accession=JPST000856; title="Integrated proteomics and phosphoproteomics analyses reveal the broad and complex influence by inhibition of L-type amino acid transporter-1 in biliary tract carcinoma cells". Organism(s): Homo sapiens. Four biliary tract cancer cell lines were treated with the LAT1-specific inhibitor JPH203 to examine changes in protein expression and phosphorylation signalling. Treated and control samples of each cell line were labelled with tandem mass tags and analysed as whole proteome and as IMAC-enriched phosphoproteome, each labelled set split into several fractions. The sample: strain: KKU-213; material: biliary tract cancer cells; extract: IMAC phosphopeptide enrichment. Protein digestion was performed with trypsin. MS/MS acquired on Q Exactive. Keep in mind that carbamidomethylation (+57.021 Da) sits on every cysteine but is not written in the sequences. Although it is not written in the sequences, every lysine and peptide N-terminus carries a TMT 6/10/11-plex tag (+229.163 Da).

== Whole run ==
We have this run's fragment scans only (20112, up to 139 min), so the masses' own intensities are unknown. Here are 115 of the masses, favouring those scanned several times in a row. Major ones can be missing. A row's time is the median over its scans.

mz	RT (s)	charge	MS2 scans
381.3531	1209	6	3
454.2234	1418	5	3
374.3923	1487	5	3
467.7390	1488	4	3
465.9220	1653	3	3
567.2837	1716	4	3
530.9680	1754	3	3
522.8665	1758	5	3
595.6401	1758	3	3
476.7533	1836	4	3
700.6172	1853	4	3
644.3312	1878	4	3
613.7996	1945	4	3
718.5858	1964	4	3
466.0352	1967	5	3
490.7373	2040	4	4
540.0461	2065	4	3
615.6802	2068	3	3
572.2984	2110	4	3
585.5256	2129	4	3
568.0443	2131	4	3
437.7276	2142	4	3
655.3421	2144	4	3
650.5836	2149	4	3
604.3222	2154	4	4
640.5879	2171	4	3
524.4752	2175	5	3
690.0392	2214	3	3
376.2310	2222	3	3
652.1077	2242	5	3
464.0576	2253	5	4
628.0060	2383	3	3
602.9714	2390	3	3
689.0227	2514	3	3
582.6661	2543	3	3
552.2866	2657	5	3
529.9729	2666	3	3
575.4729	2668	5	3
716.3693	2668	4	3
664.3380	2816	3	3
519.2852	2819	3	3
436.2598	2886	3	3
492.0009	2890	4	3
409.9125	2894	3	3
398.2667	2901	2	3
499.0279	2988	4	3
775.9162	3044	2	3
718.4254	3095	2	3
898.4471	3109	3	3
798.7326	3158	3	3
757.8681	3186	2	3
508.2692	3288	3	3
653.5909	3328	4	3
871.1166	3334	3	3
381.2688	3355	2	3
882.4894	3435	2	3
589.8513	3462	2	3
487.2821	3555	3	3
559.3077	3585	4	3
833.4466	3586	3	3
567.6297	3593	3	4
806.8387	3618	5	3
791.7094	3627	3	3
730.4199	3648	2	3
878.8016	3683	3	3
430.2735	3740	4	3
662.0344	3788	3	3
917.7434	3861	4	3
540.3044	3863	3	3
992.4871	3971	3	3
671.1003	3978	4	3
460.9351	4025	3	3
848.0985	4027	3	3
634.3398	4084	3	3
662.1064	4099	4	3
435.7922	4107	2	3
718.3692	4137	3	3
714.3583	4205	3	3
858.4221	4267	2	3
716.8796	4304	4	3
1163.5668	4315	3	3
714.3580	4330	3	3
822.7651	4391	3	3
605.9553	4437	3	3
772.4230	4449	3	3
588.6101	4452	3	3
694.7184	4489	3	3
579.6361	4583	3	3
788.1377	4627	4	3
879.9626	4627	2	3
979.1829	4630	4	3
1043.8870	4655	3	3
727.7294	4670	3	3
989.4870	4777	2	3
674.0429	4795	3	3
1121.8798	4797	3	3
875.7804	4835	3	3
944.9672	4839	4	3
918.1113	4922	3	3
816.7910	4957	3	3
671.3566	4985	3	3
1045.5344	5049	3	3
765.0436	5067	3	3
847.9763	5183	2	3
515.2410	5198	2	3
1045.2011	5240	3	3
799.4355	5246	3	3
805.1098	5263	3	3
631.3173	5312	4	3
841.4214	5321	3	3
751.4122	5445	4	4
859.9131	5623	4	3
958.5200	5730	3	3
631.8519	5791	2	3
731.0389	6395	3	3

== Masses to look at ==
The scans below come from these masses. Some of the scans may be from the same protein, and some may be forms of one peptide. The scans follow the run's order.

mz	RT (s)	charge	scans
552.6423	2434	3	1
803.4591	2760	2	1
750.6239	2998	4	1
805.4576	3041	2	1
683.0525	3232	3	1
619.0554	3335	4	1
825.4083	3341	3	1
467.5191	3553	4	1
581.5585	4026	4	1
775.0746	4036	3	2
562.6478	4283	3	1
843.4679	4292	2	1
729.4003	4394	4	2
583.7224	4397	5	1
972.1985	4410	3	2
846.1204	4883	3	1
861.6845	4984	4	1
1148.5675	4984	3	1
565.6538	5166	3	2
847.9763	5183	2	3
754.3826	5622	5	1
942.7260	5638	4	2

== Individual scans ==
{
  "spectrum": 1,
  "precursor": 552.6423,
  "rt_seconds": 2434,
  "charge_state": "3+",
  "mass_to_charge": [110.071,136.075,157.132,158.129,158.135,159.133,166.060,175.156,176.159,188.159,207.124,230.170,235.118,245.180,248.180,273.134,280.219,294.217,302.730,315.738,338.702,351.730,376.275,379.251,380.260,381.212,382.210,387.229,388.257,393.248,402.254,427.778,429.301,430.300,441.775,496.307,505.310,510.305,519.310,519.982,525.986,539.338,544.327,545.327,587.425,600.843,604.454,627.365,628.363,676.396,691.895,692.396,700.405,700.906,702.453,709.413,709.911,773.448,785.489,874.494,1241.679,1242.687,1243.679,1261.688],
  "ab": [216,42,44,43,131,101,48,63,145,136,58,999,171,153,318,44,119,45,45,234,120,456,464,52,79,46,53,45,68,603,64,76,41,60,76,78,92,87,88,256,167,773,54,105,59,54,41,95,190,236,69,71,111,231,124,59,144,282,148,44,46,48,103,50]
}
Top candidate: KDT(ph)PHYK
Posterior probability: 0.99
Lower-ranked matches: none found
Protein: Protein scribble homolog (SCRIB, Q14160)
Assignments: 230.170 [intact tag], 539.338 [y2], 393.248 [b3-H3PO4²⁺], 376.275 [y1], 351.730 [b2²⁺], 773.448 [y4], 519.982 [prec-H3PO4³⁺], 676.396 [y3], 110.071 [immonium H], 235.118 [int PH], 785.489 [b3-H3PO4], 702.453 [b2], 338.702 [y3²⁺], 510.305 [b5-H3PO4²⁺], 441.775 [b4-H3PO4²⁺], 587.425 [b1], 207.124 [int PH-CO], 387.229 [y4²⁺], 294.217 [b1²⁺], 136.075 [immonium Y]

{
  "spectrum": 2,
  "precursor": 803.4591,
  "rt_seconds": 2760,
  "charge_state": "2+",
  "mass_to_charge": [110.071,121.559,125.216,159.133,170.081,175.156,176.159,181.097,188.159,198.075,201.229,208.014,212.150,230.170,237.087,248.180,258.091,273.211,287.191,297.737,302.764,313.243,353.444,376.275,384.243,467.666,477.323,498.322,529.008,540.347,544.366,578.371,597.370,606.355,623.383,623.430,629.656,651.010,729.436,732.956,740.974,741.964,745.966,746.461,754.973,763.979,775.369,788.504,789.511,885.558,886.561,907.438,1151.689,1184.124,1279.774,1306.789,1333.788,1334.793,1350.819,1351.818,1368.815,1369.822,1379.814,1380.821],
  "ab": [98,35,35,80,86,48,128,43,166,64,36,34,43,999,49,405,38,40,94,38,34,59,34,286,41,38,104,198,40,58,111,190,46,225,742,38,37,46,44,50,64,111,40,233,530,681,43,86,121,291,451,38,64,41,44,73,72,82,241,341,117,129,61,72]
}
Top candidate: GPRT(ph)PPITTK
Posterior probability: 0.99
Lower-ranked matches: none found
Protein: Zinc finger CCCH domain-containing protein 13 (ZC3H13, Q5T200)
Assignments: 230.170 [intact tag], 623.383 [b4-H3PO4], 885.558 [y6], 376.275 [y1], 578.371 [y3], 477.323 [y2], 287.191 [b1], 788.504 [y5], 540.347 [b3], 384.243 [b2]

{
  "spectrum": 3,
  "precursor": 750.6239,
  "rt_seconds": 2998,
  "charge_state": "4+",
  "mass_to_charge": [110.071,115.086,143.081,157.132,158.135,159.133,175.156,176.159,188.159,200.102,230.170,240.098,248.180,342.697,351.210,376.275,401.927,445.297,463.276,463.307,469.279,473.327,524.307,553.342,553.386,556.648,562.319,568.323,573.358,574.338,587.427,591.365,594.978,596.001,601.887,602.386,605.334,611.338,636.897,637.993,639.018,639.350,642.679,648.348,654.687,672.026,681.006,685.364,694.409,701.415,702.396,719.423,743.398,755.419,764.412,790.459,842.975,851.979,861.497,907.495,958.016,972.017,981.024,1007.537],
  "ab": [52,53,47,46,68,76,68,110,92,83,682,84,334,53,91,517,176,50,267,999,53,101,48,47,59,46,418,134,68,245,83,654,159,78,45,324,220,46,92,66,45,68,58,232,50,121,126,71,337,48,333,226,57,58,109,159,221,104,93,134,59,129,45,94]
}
Top candidate: KSKGDS(ph)DIS(ph)DEEAAQQSK
Posterior probability: 0.95
Lower-ranked matches: KS(ph)KGDSDIS(ph)DEEAAQQSK (0.05)
Protein: Zinc finger CCCH domain-containing protein 13 (ZC3H13, Q5T200)
Assignments for the first candidate: 463.307 [y2], 230.170 [intact tag], 591.365 [y3], 376.275 [y1], 694.409 [b7-H3PO4²⁺], 702.396 [y4-NH3], 602.386 [b5²⁺], 574.338 [y3-NH3], 719.423 [y4], 401.927 [b5³⁺], 790.459 [y5], 861.497 [y6], 636.897 [b6-H3PO4²⁺], 351.210 [y4-H2O²⁺], 200.102 [int AQ], 587.427 [b1], 573.358 [y3-H2O], 743.398 [b7²⁺], 115.086 [int AA-CO], 445.297 [y2-H2O], 701.415 [y4-H2O], 143.081 [int AA]

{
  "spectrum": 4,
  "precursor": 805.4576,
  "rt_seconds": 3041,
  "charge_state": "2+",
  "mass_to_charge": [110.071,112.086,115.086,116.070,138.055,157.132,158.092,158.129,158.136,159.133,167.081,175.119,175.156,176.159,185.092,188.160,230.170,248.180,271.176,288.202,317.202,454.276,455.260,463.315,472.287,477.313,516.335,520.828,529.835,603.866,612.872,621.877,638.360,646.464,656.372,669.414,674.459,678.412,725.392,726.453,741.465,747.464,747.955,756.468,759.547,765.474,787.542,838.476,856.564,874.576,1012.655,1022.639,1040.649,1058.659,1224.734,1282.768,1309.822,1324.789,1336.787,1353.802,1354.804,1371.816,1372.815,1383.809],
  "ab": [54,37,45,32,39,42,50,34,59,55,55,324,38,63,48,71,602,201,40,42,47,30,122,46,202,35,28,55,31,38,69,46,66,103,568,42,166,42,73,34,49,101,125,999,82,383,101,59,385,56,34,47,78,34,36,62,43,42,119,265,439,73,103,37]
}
Top candidate: SKLS(ph)PSPSLR
Posterior probability: 0.95
Lower-ranked matches: SKLSPS(ph)PSLR (0.05)
Protein: Zinc finger CCCH domain-containing protein 13 (ZC3H13, Q5T200)
Assignments for the first candidate: 756.468 [prec-H3PO4²⁺], 230.170 [intact tag], 656.372 [y6], 856.564 [b4-H3PO4], 175.119 [y1], 472.287 [y4], 674.459 [b2], 455.260 [y4-NH3], 646.464 [a2], 787.542 [b3], 759.547 [a3], 1040.649 [b6-H3PO4], 725.392 [y7-H3PO4], 612.872 [b8-H3PO4²⁺], 638.360 [y6-H2O], 838.476 [y8-H3PO4], 520.828 [b6-H3PO4²⁺], 167.081 [int PS-H2O], 158.092 [y1-NH3], 185.092 [int PS], 317.202 [b1], 288.202 [y2], 669.414 [b9-H3PO4²⁺], 271.176 [y2-NH3], 112.086 [immonium R-NH3], 1224.734 [b8-H3PO4], 477.313 [b5-H3PO4²⁺], 454.276 [y4-H2O]

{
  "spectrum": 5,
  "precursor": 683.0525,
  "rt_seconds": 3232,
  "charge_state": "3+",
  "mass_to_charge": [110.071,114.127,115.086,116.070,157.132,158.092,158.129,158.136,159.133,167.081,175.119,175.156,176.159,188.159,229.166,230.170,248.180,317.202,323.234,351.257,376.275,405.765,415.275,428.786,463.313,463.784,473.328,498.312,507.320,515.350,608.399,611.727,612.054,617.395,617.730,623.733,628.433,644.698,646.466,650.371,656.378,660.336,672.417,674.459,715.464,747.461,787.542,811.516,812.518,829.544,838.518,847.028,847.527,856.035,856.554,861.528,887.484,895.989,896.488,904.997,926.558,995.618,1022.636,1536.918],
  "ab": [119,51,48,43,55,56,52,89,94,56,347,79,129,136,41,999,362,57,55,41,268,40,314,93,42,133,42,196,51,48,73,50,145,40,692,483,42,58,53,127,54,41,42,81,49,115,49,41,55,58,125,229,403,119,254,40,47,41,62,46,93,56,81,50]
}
Against scan 4, the neutral mass is about 437.24 Da heavier. Recurring here: scan 4's b1, b2 and b3.
Top candidate: SKLS(ph)PS(ph)PSLRK
Posterior probability: 0.90
Lower-ranked matches: none found
Protein: Zinc finger CCCH domain-containing protein 13 (ZC3H13, Q5T200)
Assignments: 230.170 [intact tag], 415.275 [y5²⁺], 376.275 [y1], 498.312 [y7-H3PO4²⁺], 428.786 [b4-H3PO4²⁺], 674.459 [b2], 829.544 [y5], 317.202 [b1], 995.618 [y7-H3PO4], 812.518 [y5-NH3], 323.234 [y3²⁺], 646.466 [a2], 787.542 [b3], 715.464 [y4-NH3], 515.350 [y2-NH3], 628.433 [y3-NH3]

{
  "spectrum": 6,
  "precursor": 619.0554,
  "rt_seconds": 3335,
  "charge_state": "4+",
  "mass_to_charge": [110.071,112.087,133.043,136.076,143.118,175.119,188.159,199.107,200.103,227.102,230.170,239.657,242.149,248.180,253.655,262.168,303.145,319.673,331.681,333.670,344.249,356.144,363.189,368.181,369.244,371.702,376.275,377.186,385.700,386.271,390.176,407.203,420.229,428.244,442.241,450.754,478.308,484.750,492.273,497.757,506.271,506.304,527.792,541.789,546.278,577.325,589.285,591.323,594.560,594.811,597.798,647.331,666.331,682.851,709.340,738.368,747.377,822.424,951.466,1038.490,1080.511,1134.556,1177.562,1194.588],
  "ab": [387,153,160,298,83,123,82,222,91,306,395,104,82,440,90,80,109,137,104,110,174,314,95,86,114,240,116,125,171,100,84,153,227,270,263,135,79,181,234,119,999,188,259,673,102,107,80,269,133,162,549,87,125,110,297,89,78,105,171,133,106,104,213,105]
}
Top candidate: RHCSLQAVPEEIYRYS(ph)R
Posterior probability: 0.99
Lower-ranked matches: none found
Protein: Protein scribble homolog (SCRIB, Q14160)
Assignments: 506.271 [b6²⁺], 541.789 [b7²⁺], 597.798 [y9-H3PO4²⁺], 230.170 [intact tag], 110.071 [immonium H], 356.144 [int PEE], 227.102 [int PE], 136.076 [immonium Y], 591.323 [b8²⁺], 442.241 [b5²⁺], 420.229 [y6-H3PO4²⁺], 199.107 [int PE-CO], 506.304 [b2-NH3], 484.750 [y7-H3PO4²⁺], 385.700 [b4²⁺], 594.811 [prec-H3PO4⁴⁺ 13C], 133.043 [immonium C(cam)], 407.203 [y3-H3PO4], 112.087 [immonium R-NH3], 594.560 [prec-H3PO4⁴⁺], 377.186 [b4-NH3²⁺], 666.331 [b3-NH3], 175.119 [y1], 497.757 [b6-NH3²⁺], 682.851 [y11-H3PO4²⁺], 333.670 [b3-NH3²⁺], 1194.588 [y9-H3PO4], 386.271 [b1], 200.103 [int QA], 253.655 [b2-NH3²⁺], 647.331 [y10-H3PO4²⁺], 242.149 [int LQ], 262.168 [b2²⁺]

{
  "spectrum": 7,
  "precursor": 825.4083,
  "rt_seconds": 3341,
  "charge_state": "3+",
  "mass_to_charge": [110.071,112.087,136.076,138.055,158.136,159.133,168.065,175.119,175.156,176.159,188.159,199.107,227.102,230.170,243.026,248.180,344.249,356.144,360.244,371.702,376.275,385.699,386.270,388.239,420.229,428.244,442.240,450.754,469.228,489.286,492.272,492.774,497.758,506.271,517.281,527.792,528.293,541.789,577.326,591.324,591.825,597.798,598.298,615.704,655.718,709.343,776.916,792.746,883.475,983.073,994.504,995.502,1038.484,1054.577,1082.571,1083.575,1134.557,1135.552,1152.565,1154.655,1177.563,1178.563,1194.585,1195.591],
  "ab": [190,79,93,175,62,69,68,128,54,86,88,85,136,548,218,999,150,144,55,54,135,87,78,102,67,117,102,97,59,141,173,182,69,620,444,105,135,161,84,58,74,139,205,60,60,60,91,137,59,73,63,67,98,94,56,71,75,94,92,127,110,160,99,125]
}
Top candidate: RHCSLQAVPEEIYRYS(ph)R via the M+1 peak
Posterior probability: 0.90
Lower-ranked matches: none found
Protein: Protein scribble homolog (SCRIB, Q14160)
Assignments: 506.271 [b6²⁺], 230.170 [intact tag], 598.298 [y9-H3PO4²⁺ 13C], 110.071 [immonium H], 541.789 [b7²⁺], 356.144 [int PEE], 597.798 [y9-H3PO4²⁺], 175.119 [y1], 1195.591 [y9-H3PO4 13C], 442.240 [b5²⁺], 1194.585 [y9-H3PO4], 1054.577 [a7], 136.076 [immonium Y], 385.699 [b4²⁺], 112.087 [immonium R-NH3], 386.270 [b1], 591.825 [b8²⁺ 13C], 1083.575 [b7 13C], 497.758 [b6-NH3²⁺], 995.502 [b6-NH3 13C], 420.229 [y6-H3PO4²⁺], 994.504 [b6-NH3], 883.475 [b5], 469.228 [int PEEI], 591.324 [b8²⁺], 1082.571 [b7]

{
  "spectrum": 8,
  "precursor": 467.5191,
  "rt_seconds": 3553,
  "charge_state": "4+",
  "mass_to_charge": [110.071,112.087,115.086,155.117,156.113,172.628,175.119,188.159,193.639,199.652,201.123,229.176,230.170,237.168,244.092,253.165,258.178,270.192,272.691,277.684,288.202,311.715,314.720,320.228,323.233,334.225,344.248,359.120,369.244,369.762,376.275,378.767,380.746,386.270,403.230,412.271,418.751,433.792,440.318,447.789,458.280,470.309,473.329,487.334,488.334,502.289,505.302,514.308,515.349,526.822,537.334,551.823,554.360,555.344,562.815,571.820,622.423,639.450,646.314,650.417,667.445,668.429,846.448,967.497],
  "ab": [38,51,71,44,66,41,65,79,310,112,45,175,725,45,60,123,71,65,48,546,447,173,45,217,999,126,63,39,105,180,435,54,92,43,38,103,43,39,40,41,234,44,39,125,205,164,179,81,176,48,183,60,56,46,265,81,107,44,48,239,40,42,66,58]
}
Top candidate: RVS(ph)LVGADDLRK
Posterior probability: 0.99
Lower-ranked matches: none found
Protein: Protein scribble homolog (SCRIB, Q14160)
Assignments: 323.233 [y3²⁺], 230.170 [intact tag], 277.684 [b3-H3PO4²⁺], 376.275 [y1], 193.639 [b1²⁺], 562.815 [b9-H3PO4²⁺], 505.302 [b8-H3PO4²⁺], 515.349 [y2-NH3], 502.289 [y7²⁺], 334.225 [b4-H3PO4²⁺], 412.271 [b6-H3PO4²⁺], 380.746 [y4²⁺], 258.178 [y2-NH3²⁺], 270.192 [int LR], 244.092 [int GAD], 551.823 [y8²⁺], 554.360 [b3-H3PO4], 112.087 [immonium R-NH3], 314.720 [y3-NH3²⁺], 386.270 [b1], 447.789 [b7-H3PO4²⁺], 667.445 [b4-H3PO4], 359.120 [int GADD]

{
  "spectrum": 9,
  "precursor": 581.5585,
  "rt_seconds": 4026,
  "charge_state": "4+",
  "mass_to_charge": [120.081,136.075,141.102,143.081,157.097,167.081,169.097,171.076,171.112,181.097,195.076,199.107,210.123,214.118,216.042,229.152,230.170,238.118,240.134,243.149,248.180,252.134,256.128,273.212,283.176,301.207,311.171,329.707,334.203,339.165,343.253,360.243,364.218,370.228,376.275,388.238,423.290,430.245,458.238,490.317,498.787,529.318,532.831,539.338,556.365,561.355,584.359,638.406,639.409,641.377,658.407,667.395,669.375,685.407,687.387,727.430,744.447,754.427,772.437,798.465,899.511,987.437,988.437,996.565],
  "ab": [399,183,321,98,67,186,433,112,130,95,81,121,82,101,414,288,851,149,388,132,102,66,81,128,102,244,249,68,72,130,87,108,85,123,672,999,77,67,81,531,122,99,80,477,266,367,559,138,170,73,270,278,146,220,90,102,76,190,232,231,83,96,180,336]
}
Top candidate: ASPVTSPAAAFPTAS(ph)PANK
Posterior probability: 0.98
Lower-ranked matches: none found
Protein: Bromodomain adjacent to zinc finger domain protein 2A (BAZ2A, Q9UIF9)
Assignments: 388.238 [b2], 230.170 [intact tag], 376.275 [y1], 584.359 [b4], 490.317 [y2], 169.097 [int PA], 120.081 [immonium F], 240.134 [int PAA], 561.355 [y3], 996.565 [y8-H3PO4], 141.102 [int PA-CO], 667.395 [b5-H2O], 658.407 [y4], 556.365 [a4], 311.171 [int PAAA], 301.207 [b1], 772.437 [b6], 798.465 [y6-H3PO4], 685.407 [b5], 754.427 [b6-H2O], 238.118 [int SPA-H2O], 171.112 [int PT-CO], 273.212 [a1], 370.228 [b2-H2O], 498.787 [y8-H3PO4²⁺], 199.107 [int PT], 360.243 [a2], 727.430 [y5-H3PO4], 214.118 [int AAA], 143.081 [int AA], 181.097 [int PT-H2O], 364.218 [y5-H3PO4²⁺], 899.511 [y7-H3PO4], 256.128 [int SPA], 458.238 [int PAAAF], 744.447 [a6], 641.377 [y4-NH3], 329.707 [y4²⁺]

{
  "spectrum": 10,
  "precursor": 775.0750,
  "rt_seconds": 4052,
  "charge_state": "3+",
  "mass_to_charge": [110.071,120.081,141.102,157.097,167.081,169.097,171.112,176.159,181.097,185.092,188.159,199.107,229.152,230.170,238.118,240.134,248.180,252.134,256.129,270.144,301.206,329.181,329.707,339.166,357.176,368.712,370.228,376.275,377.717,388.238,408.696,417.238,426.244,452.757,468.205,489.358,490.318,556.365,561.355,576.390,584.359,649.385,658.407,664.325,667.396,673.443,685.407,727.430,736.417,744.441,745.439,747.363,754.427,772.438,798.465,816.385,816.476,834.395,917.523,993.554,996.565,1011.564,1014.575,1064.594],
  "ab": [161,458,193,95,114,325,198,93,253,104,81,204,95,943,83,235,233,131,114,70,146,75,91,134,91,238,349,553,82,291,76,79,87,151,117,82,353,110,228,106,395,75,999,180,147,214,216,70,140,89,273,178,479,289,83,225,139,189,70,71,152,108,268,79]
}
Same neutral mass as scan 9, at another charge and at about the same time. A modification may sit on another residue here, which would move the fragments between the two sites. Recurring here: scan 9's b2, b4, b5, y1, y2, y3, y4 and y4²⁺.
Top candidate: ASPVTS(ph)PAAAFPTASPANK
Posterior probability: 0.90
Lower-ranked matches: AS(ph)PVTSPAAAFPTASPANK (0.10)
Protein: Bromodomain adjacent to zinc finger domain protein 2A (BAZ2A, Q9UIF9)
Assignments for the first candidate: 658.407 [y4], 230.170 [intact tag], 376.275 [y1], 754.427 [b6-H3PO4], 120.081 [immonium F], 584.359 [b4], 490.318 [y2], 370.228 [b2-H2O], 169.097 [int PA], 388.238 [b2], 745.439 [y5], 1014.575 [y8], 181.097 [int PT-H2O], 240.134 [int PAA], 561.355 [y3], 685.407 [b5], 199.107 [int PT], 171.112 [int PT-CO], 141.102 [int PA-CO], 834.395 [b6-H2O], 996.565 [y8-H2O], 667.396 [b5-H2O], 301.206 [b1], 816.476 [y6], 252.134 [int PTA-H2O], 167.081 [int SP-H2O], 256.129 [int ASP], 556.365 [a4], 185.092 [int SP], 157.097 [int SP-CO], 329.707 [y4²⁺], 357.176 [int PTAS], 798.465 [y6-H2O], 238.118 [int ASP-H2O], 1064.594 [b10-H3PO4], 993.554 [b9-H3PO4], 727.430 [y5-H2O], 917.523 [y7], 270.144 [int PTA]

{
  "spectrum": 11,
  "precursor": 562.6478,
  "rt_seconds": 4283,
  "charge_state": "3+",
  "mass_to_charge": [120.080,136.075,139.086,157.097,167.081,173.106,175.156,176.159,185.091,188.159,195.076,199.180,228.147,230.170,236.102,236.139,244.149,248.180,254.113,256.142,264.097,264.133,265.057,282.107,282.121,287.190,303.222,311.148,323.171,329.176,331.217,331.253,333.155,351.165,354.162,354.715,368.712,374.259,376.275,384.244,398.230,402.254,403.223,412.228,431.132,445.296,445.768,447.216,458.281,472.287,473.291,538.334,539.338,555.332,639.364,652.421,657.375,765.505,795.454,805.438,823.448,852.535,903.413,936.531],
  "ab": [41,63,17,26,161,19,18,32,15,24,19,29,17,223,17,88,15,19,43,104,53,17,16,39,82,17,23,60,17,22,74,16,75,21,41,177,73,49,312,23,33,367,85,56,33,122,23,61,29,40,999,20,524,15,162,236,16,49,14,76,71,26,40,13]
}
Top candidate: TAAPS(ph)PSLLYK
Posterior probability: 0.98
Lower-ranked matches: none found
Protein: Death-inducer obliterator 1 (DIDO1, Q9BTC0)
Assignments: 473.291 [b3], 539.338 [y2], 402.254 [b2], 376.275 [y1], 652.421 [y3], 230.170 [intact tag], 639.364 [b5-H3PO4], 167.081 [int PS-H2O], 445.296 [a3], 331.217 [b1], 823.448 [b7-H3PO4], 136.075 [immonium Y], 374.259 [a2], 765.505 [y4], 903.413 [b7-H2O], 852.535 [y5], 157.097 [int PS-CO], 303.222 [a1], 384.244 [b2-H2O], 265.057 [int PS(ph)], 185.091 [int PS], 936.531 [b8-H3PO4]

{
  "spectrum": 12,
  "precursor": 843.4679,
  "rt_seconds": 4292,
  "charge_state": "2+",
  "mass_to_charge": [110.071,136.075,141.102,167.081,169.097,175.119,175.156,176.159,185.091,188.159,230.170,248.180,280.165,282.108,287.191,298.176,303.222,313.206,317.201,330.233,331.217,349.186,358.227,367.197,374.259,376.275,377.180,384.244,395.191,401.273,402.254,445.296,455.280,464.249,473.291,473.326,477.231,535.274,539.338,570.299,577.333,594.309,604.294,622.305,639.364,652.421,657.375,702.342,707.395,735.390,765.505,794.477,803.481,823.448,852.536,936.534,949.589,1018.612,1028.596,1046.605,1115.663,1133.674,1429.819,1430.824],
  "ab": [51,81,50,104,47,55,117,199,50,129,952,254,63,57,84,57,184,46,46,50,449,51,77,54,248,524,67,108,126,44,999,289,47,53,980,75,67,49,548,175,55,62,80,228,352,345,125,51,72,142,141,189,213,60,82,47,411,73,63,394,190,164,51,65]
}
Same neutral mass as scan 11, in a different charge state and at about the same time. Shared peaks include scan 11's b1, b2, b3, y1, y2, y3, y4 and y5.
Top candidate: TAAPS(ph)PSLLYK
Posterior probability: 0.98
Lower-ranked matches: none found
Protein: Death-inducer obliterator 1 (DIDO1, Q9BTC0)
Assignments: 402.254 [b2], 473.291 [b3], 230.170 [intact tag], 539.338 [y2], 376.275 [y1], 331.217 [b1], 949.589 [y6], 639.364 [b5-H3PO4], 652.421 [y3], 445.296 [a3], 374.259 [a2], 1115.663 [y8-H3PO4], 794.477 [prec-H3PO4²⁺], 303.222 [a1], 765.505 [y4], 384.244 [b2-H2O], 167.081 [int PS-H2O], 852.536 [y5], 136.075 [immonium Y], 1018.612 [y7-H3PO4], 280.165 [int PSL-H2O], 823.448 [b7-H3PO4], 298.176 [int PSL], 141.102 [int AP-CO], 185.091 [int PS], 169.097 [int AP], 455.280 [b3-H2O], 936.534 [b8-H3PO4]

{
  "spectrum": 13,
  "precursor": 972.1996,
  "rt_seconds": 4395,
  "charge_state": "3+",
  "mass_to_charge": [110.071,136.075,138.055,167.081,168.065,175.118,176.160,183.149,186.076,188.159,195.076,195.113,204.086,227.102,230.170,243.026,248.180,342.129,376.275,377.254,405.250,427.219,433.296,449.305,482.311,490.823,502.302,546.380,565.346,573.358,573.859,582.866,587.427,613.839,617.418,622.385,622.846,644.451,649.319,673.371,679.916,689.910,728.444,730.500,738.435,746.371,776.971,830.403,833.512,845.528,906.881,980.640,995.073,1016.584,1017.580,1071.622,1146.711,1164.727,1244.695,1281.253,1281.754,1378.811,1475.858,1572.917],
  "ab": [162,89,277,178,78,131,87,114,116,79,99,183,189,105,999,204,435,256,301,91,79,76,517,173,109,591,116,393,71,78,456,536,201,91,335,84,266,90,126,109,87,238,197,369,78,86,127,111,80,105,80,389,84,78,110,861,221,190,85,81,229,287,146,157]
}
Top candidate: KGPRT(ph)PS(ph)PPPPIPEDIALGK
Posterior probability: 0.99
Lower-ranked matches: none found
Protein: Zinc finger CCCH domain-containing protein 13 (ZC3H13, Q5T200)
Assignments: 230.170 [intact tag], 1071.622 [y8], 490.823 [b5-H3PO4²⁺], 433.296 [y2], 546.380 [y3], 980.640 [b5-H3PO4], 730.500 [y5], 617.418 [y4], 376.275 [y1], 1378.811 [y11], 622.846 [b7-H3PO4²⁺], 342.129 [int PED], 689.910 [y11²⁺], 1281.754 [y10], 587.427 [b1], 195.113 [int PP], 449.305 [b4²⁺], 1572.917 [y13], 1475.858 [y12], 649.319 [int PPIPED], 502.302 [int PPPPI], 227.102 [int PE], 845.528 [y6], 644.451 [b2], 1244.695 [b7-H3PO4], 405.250 [int PPPI], 738.435 [y12²⁺]

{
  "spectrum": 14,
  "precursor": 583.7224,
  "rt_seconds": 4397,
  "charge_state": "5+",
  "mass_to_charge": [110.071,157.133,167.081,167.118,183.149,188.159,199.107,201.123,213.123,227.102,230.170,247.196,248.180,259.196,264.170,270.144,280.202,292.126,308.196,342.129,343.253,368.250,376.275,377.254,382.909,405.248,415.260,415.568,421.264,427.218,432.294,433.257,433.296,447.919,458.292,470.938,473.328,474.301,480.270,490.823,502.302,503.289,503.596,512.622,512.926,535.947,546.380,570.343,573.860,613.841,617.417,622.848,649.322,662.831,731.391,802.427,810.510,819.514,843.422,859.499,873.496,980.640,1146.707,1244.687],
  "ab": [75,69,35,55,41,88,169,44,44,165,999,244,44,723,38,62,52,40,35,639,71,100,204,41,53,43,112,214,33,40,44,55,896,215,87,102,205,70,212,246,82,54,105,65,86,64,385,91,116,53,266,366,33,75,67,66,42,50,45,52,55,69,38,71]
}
The same neutral mass as scan 13, at another charge and at about the same time. The peaks in common include scan 13's y1, y2, y3 and y4.
Top candidate: KGPRT(ph)PS(ph)PPPPIPEDIALGK
Posterior probability: 0.90
Lower-ranked matches: none found
Protein: Zinc finger CCCH domain-containing protein 13 (ZC3H13, Q5T200)
Assignments: 230.170 [intact tag], 433.296 [y2], 342.129 [int PED], 546.380 [y3], 622.848 [b7-H3PO4²⁺], 617.417 [y4], 490.823 [b5-H3PO4²⁺], 376.275 [y1], 512.926 [b9³⁺], 502.302 [int PPPPI], 662.831 [b7-H2O²⁺], 1244.687 [b7-H3PO4], 980.640 [b5-H3PO4], 873.496 [b12-H3PO4²⁺], 405.248 [int PPPI], 308.196 [int PPI], 649.322 [int PPIPED]

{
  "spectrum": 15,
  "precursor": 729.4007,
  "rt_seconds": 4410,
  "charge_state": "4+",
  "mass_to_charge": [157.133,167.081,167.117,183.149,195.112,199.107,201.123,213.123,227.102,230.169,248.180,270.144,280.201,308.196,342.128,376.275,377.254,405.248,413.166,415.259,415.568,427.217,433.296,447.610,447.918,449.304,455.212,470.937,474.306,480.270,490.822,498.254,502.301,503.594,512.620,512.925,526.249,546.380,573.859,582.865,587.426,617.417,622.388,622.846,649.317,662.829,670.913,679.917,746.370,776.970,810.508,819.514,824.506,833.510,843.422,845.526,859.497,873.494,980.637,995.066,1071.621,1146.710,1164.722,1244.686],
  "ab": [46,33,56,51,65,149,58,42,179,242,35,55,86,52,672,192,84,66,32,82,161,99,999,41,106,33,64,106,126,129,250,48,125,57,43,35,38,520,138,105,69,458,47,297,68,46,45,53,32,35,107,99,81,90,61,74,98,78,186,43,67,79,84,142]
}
Same neutral mass as scan 14, in a different charge state and at about the same time. The peaks in common include scan 14's b9³⁺, y1, y2, y3 and y4.
Top candidate: KGPRT(ph)PS(ph)PPPPIPEDIALGK
Posterior probability: 0.99
Lower-ranked matches: none found
Protein: Zinc finger CCCH domain-containing protein 13 (ZC3H13, Q5T200)
Assignments: 433.296 [y2], 342.128 [int PED], 546.380 [y3], 617.417 [y4], 622.846 [b7-H3PO4²⁺], 490.822 [b5-H3PO4²⁺], 230.169 [intact tag], 376.275 [y1], 980.637 [b5-H3PO4], 227.102 [int PE], 199.107 [int PE-CO], 1244.686 [b7-H3PO4], 502.301 [int PPPPI], 873.494 [b12-H3PO4²⁺], 845.526 [y6], 587.426 [b1], 649.317 [int PPIPED], 1071.621 [y8], 405.248 [int PPPI], 195.112 [int PP], 455.212 [int IPED], 167.117 [int PP-CO], 308.196 [int PPI], 662.829 [b7-H2O²⁺], 526.249 [int PEDIA], 512.925 [b9³⁺], 449.304 [b4²⁺]

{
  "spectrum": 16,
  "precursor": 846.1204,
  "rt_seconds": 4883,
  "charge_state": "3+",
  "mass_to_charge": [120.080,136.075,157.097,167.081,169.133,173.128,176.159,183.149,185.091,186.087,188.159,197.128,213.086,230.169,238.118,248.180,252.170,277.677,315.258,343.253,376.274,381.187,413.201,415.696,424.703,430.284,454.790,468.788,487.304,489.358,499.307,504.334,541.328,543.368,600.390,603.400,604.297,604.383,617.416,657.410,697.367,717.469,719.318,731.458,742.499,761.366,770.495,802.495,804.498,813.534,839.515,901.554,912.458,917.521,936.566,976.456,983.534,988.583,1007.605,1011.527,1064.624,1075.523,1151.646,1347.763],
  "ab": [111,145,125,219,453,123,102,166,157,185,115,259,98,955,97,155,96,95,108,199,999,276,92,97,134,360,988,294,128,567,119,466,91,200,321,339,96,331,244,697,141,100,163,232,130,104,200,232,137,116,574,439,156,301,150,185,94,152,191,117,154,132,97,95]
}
Top candidate: LSLGGIS(ph)PAGQETVDANLQK
Posterior probability: 0.99
Lower-ranked matches: none found
Protein: Metaxin-3 (MTX3, Q5HYI7)
Assignments: 376.274 [y1], 230.169 [intact tag], 657.410 [b5], 839.515 [b7-H3PO4], 504.334 [y2], 430.284 [b2], 600.390 [b4], 917.521 [y6], 617.416 [y3], 731.458 [y4], 802.495 [y5], 770.495 [b6], 543.368 [b3], 343.253 [b1], 1007.605 [b9-H3PO4], 1064.624 [b10-H3PO4], 936.566 [b8-H3PO4], 742.499 [a6], 487.304 [y2-NH3], 315.258 [a1]

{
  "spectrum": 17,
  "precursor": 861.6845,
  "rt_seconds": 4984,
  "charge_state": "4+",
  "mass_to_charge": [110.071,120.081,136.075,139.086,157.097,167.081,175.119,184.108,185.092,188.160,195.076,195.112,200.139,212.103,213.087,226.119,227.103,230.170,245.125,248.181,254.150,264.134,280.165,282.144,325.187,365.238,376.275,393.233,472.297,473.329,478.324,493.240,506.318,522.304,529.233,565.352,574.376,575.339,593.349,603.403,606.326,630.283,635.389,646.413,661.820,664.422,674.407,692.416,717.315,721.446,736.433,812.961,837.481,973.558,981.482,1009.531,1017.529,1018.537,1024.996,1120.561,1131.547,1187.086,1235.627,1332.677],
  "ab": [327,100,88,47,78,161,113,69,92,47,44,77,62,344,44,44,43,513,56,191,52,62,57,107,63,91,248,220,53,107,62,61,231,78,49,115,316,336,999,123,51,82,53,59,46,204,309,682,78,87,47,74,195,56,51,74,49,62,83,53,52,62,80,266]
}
Top candidate: YLSVPPSPNISTSESRS(ph)PPEGDTTLFLSR
Posterior probability: 0.55
Lower-ranked matches: YLSVPPSPNISTSES(ph)RSPPEGDTTLFLSR (0.10); YLSVPPSPNISTS(ph)ESRSPPEGDTTLFLSR (0.10); YLSVPPSPNIST(ph)SESRSPPEGDTTLFLSR (0.10)
Protein: Death-inducer obliterator 1 (DIDO1, Q9BTC0)
Assignments for the first candidate: 593.349 [b3], 692.416 [b4], 230.170 [intact tag], 212.103 [int PN], 575.339 [b3-H2O], 674.407 [b4-H2O], 1332.677 [y12], 506.318 [b2], 393.233 [b1], 664.422 [a4], 837.481 [y7], 167.081 [int PS-H2O], 565.352 [a3], 175.119 [y1], 282.144 [int PPS], 120.081 [immonium F], 185.092 [int PS], 365.238 [a1], 136.075 [immonium Y], 1024.996 [y19-H3PO4²⁺], 1235.627 [y11], 157.097 [int PS-CO], 522.304 [y4], 195.112 [int PP], 1009.531 [y9], 184.108 [int PN-CO], 325.187 [int PNI], 1187.086 [y22-H3PO4²⁺], 478.324 [a2], 264.134 [int PPS-H2O], 493.240 [int PPSPN], 973.558 [b7], 245.125 [y2-NH3], 635.389 [y5], 1120.561 [y10-H2O], 606.326 [int PPSPNI], 981.482 [y18-H3PO4²⁺], 736.433 [y6], 227.103 [int PE]

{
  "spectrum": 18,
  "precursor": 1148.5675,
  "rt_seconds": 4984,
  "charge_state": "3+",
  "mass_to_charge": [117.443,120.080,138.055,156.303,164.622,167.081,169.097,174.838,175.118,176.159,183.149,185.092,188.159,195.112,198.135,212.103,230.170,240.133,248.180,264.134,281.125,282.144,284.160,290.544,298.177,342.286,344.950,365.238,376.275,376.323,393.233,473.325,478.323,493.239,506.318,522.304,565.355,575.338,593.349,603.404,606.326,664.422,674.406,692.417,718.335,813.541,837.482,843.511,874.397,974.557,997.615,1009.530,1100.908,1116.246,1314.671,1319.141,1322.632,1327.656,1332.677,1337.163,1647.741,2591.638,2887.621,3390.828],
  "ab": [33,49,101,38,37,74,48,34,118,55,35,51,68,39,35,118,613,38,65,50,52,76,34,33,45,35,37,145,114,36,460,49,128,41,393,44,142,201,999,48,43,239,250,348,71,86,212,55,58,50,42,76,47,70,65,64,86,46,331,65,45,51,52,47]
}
Top candidate: YLSVPPSPNISTSESRS(ph)PPEGDTTLFLSR
Posterior probability: 0.50
Lower-ranked matches: YLSVPPS(ph)PNISTSESRSPPEGDTTLFLSR (0.30)
Protein: Death-inducer obliterator 1 (DIDO1, Q9BTC0), if the peptide is right
Assignments for the first candidate: 593.349 [b3], 230.170 [intact tag], 393.233 [b1], 506.318 [b2], 692.417 [b4], 1332.677 [y12], 674.406 [b4-H2O], 664.422 [a4], 837.482 [y7], 575.338 [b3-H2O], 365.238 [a1], 565.355 [a3], 478.323 [a2], 175.118 [y1], 212.103 [int PN], 282.144 [int PPS], 1009.530 [y9], 167.081 [int PS-H2O], 1314.671 [y12-H2O], 185.092 [int PS], 264.134 [int PPS-H2O], 120.080 [immonium F], 1327.656 [y25-H3PO4²⁺], 522.304 [y4], 606.326 [int PPSPNI], 493.239 [int PPSPN], 195.112 [int PP], 284.160 [int SVP]

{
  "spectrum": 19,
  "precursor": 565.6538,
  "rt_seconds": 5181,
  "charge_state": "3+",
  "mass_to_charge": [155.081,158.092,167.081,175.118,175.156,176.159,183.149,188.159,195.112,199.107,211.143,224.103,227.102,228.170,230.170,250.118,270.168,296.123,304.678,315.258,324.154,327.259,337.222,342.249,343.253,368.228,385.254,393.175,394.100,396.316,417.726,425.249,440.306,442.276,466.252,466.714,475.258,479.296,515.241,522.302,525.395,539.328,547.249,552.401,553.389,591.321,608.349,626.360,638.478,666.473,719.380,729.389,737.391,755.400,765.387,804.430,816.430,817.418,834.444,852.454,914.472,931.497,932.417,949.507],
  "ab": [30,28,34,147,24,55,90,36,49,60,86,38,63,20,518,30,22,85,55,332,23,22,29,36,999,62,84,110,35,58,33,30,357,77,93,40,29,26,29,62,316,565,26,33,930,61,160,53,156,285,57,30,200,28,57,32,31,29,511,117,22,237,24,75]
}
Top candidate: LPLLPPES(ph)PGPLR
Posterior probability: 0.99
Lower-ranked matches: none found
Protein: Protein scribble homolog (SCRIB, Q14160)
Assignments: 343.253 [b1], 553.389 [b3], 539.328 [y5], 230.170 [intact tag], 834.444 [y8-H3PO4], 440.306 [b2], 315.258 [a1], 525.395 [a3], 666.473 [b4], 931.497 [y9-H3PO4], 737.391 [y7-H3PO4], 608.349 [y6-H3PO4], 638.478 [a4], 175.118 [y1], 466.252 [y9-H3PO4²⁺], 183.149 [int PL-CO], 211.143 [int PL], 385.254 [y3], 442.276 [y4], 227.102 [int PE], 368.228 [y3-NH3], 522.302 [y5-NH3], 199.107 [int PE-CO], 304.678 [y6-H3PO4²⁺], 195.112 [int PP], 466.714 [y8²⁺], 394.100 [int PES(ph)], 417.726 [y8-H3PO4²⁺], 425.249 [y4-NH3], 155.081 [int PG], 515.241 [y9²⁺], 158.092 [y1-NH3], 932.417 [y8], 324.154 [int PPE], 270.168 [y5²⁺]

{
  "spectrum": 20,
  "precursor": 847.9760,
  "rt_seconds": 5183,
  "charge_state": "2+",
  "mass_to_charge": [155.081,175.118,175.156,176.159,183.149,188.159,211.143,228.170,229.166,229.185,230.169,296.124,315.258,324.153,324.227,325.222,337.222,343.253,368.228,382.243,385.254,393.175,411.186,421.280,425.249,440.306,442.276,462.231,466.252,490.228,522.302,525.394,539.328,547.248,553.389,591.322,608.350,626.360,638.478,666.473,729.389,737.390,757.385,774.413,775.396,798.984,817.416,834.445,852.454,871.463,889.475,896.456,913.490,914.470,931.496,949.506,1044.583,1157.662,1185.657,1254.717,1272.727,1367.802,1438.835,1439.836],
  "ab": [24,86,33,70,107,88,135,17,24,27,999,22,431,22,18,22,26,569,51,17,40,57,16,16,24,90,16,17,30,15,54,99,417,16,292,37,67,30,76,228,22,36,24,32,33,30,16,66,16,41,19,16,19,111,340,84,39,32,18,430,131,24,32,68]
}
Same neutral mass as scan 19, at another charge and at about the same time. Recurring here: that scan's b1, b2, b3, b4, y1, y3, y4 and y5.
Top candidate: LPLLPPES(ph)PGPLR
Posterior probability: 0.99
Lower-ranked matches: none found
Protein: Protein scribble homolog (SCRIB, Q14160)
Assignments: 230.169 [intact tag], 343.253 [b1], 315.258 [a1], 1254.717 [y12-H3PO4], 539.328 [y5], 931.496 [y9-H3PO4], 553.389 [b3], 666.473 [b4], 211.143 [int PL], 183.149 [int PL-CO], 525.394 [a3], 440.306 [b2], 175.118 [y1], 638.478 [a4], 608.350 [y6-H3PO4], 834.445 [y8-H3PO4], 522.302 [y5-NH3], 368.228 [y3-NH3], 385.254 [y3], 1044.583 [y10-H3PO4], 737.390 [y7-H3PO4], 1157.662 [y11-H3PO4], 466.252 [y9-H3PO4²⁺], 798.984 [prec-H3PO4²⁺], 425.249 [y4-NH3], 155.081 [int PG], 324.153 [int PPE], 324.227 [int PLL], 442.276 [y4], 421.280 [int PLLP]

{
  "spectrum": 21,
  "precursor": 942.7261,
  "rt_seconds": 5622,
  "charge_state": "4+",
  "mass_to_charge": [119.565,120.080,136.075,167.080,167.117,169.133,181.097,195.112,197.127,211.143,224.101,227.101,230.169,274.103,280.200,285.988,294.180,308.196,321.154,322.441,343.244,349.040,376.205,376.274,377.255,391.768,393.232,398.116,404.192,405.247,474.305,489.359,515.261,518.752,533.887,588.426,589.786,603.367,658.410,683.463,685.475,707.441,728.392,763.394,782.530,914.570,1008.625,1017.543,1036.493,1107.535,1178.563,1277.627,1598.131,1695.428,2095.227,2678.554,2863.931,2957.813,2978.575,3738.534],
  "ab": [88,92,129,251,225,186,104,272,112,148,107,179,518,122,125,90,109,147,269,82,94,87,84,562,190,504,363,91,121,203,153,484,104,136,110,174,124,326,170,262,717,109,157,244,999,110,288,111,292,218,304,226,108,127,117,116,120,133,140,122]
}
Top candidate: YPLCSADAAVSTT(ph)PPGS(ph)PPPPPPLPEPPVLK
Posterior probability: 0.50
Lower-ranked matches: YPLCSADAAVST(ph)TPPGS(ph)PPPPPPLPEPPVLK (0.10); YPLCSADAAVS(ph)TTPPGS(ph)PPPPPPLPEPPVLK (0.10); YPLCSADAAVST(ph)T(ph)PPGSPPPPPPLPEPPVLK (0.10)
Protein: Death-inducer obliterator 1 (DIDO1, Q9BTC0), if the peptide is right
Assignments for the first candidate: 782.530 [y5], 685.475 [y4], 376.274 [y1], 230.169 [intact tag], 391.768 [y5²⁺], 489.359 [y2], 393.232 [b1], 603.367 [b3], 1178.563 [b9], 1036.493 [b7], 1008.625 [y7], 195.112 [int PP], 763.394 [b4], 1277.627 [b10], 167.117 [int PP-CO], 1107.535 [b8], 405.247 [int PPPL], 169.133 [int PV-CO], 227.101 [int PE], 588.426 [y3], 658.410 [y10²⁺], 211.143 [int PL], 308.196 [int PPL], 136.075 [immonium Y], 274.103 [int SAD], 197.127 [int PV], 294.180 [int PPV], 343.244 [y4²⁺]

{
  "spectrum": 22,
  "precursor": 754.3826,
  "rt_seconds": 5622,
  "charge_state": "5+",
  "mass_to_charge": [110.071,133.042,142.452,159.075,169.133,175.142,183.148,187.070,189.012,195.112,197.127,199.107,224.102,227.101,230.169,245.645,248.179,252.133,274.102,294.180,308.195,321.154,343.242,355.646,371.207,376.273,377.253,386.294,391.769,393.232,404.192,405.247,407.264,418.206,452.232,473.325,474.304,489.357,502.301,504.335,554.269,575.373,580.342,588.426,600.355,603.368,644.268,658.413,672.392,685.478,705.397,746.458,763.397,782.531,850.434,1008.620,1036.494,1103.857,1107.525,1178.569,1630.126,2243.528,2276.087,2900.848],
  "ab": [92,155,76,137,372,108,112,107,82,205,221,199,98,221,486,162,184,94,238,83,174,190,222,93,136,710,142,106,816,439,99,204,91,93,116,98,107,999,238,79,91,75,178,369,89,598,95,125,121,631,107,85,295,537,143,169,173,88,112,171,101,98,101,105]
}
Top candidate: YPLCSADAAVSTT(ph)PPGS(ph)PPPPPPLPEPPVLK
Posterior probability: 0.40
Lower-ranked matches: YPLCSADAAVS(ph)TTPPGS(ph)PPPPPPLPEPPVLK (0.15); YPLCSADAAVS(ph)TT(ph)PPGSPPPPPPLPEPPVLK (0.15); YPLCSADAAVST(ph)TPPGS(ph)PPPPPPLPEPPVLK (0.10)
Protein: Death-inducer obliterator 1 (DIDO1, Q9BTC0), if the peptide is right
Assignments for the first candidate: 489.357 [y2], 391.769 [y5²⁺], 376.273 [y1], 685.478 [y4], 603.368 [b3], 782.531 [y5], 230.169 [intact tag], 393.232 [b1], 169.133 [int PV-CO], 588.426 [y3], 763.397 [b4], 502.301 [int PPPPL], 274.102 [int SAD], 343.242 [y4²⁺], 197.127 [int PV], 227.101 [int PE], 195.112 [int PP], 405.247 [int PPPL], 199.107 [int PE-CO], 308.195 [int PPL], 1036.494 [b7], 1178.569 [b9], 1008.620 [y7], 133.042 [immonium C(cam)], 850.434 [b5], 159.075 [int SA], 658.413 [y10²⁺], 1107.525 [b8], 187.070 [int AD], 644.268 [int PLCSAD], 252.133 [int PPG], 407.264 [int PPVL], 746.458 [y12-H2O²⁺], 294.180 [int PPV], 575.373 [a3]

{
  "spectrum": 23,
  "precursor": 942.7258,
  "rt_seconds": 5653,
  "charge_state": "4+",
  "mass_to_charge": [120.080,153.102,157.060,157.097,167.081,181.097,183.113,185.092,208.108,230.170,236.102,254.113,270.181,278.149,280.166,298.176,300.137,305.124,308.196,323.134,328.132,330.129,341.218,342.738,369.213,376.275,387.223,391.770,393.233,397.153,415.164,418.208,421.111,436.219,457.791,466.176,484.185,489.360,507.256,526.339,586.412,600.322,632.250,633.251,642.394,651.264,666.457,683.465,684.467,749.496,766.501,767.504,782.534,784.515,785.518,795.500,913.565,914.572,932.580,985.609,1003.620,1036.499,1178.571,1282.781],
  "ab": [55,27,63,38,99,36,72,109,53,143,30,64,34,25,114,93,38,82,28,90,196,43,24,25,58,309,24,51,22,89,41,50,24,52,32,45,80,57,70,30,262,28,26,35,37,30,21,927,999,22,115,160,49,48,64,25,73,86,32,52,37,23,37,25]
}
Top candidate: YPLCSADAAVSTT(ph)PPGS(ph)PPPPPPLPEPPVLK
Posterior probability: 0.30
Lower-ranked matches: YPLCSADAAVS(ph)TTPPGS(ph)PPPPPPLPEPPVLK (0.10); YPLCSADAAVS(ph)TT(ph)PPGSPPPPPPLPEPPVLK (0.05); YPLCSADAAVST(ph)TPPGS(ph)PPPPPPLPEPPVLK (0.05)
Protein: Death-inducer obliterator 1 (DIDO1, Q9BTC0), if the peptide is right
Assignments for the first candidate: 376.275 [y1], 230.170 [intact tag], 489.360 [y2], 391.770 [y5²⁺], 782.534 [y5], 1178.571 [b9], 1036.499 [b7], 393.233 [b1]

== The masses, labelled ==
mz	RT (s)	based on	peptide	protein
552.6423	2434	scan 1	KDT(ph)PHYK	SCRIB
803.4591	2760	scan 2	GPRT(ph)PPITTK	ZC3H13
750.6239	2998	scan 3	KSKGDS(ph)DIS(ph)DEEAAQQSK (site uncertain)	ZC3H13
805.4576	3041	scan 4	SKLS(ph)PSPSLR (site uncertain)	ZC3H13
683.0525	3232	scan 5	SKLS(ph)PS(ph)PSLRK	ZC3H13
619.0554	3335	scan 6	RHCSLQAVPEEIYRYS(ph)R	SCRIB
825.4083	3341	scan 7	RHCSLQAVPEEIYRYS(ph)R via the M+1 peak	SCRIB
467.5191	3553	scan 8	RVS(ph)LVGADDLRK	SCRIB
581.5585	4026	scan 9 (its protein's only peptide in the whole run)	ASPVTSPAAAFPTAS(ph)PANK	BAZ2A (rests on one peptide)
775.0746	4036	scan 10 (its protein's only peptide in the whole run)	ASPVTS(ph)PAAAFPTASPANK (site uncertain)	BAZ2A (rests on one peptide)
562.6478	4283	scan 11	TAAPS(ph)PSLLYK	DIDO1
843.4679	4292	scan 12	TAAPS(ph)PSLLYK	DIDO1
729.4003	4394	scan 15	KGPRT(ph)PS(ph)PPPPIPEDIALGK	ZC3H13
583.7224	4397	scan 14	KGPRT(ph)PS(ph)PPPPIPEDIALGK	ZC3H13
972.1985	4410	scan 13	KGPRT(ph)PS(ph)PPPPIPEDIALGK	ZC3H13
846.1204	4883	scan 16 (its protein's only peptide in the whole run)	LSLGGIS(ph)PAGQETVDANLQK	MTX3 (rests on one peptide)
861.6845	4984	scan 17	YLSVPPSPNISTSESRS(ph)PPEGDTTLFLSR (site uncertain)	DIDO1
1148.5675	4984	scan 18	YLSVPPSPNISTSESRS(ph)PPEGDTTLFLSR (only a guess)	DIDO1, if the peptide is right
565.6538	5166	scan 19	LPLLPPES(ph)PGPLR	SCRIB
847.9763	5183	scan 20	LPLLPPES(ph)PGPLR	SCRIB
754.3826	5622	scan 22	YPLCSADAAVSTT(ph)PPGS(ph)PPPPPPLPEPPVLK (only a guess)	DIDO1, if the peptide is right
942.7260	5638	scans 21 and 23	YPLCSADAAVSTT(ph)PPGS(ph)PPPPPPLPEPPVLK (uncertain)	DIDO1, if the peptide is right

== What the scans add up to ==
- Scans 1, 6, 7, 8, 19 and 20: 4 peptides of Protein scribble homolog (SCRIB, Q14160). These scans cover residues 20-36, 605-611, 846-858 and 1376-1387 of its 1655 residues.
- Scans 2, 3, 4, 5, 13, 14 and 15: 5 peptides of Zinc finger CCCH domain-containing protein 13 (ZC3H13, Q5T200). These scans cover residues 204-214, 259-278, 1009-1026 and 1030-1039 of its 1668 residues.
- Scans 11, 12 and 17: 2 peptides of Death-inducer obliterator 1 (DIDO1, Q9BTC0). These scans cover residues 519-529 and 1024-1052 of its 2240 residues. Scans 18, 21, 22 and 23 may belong here too.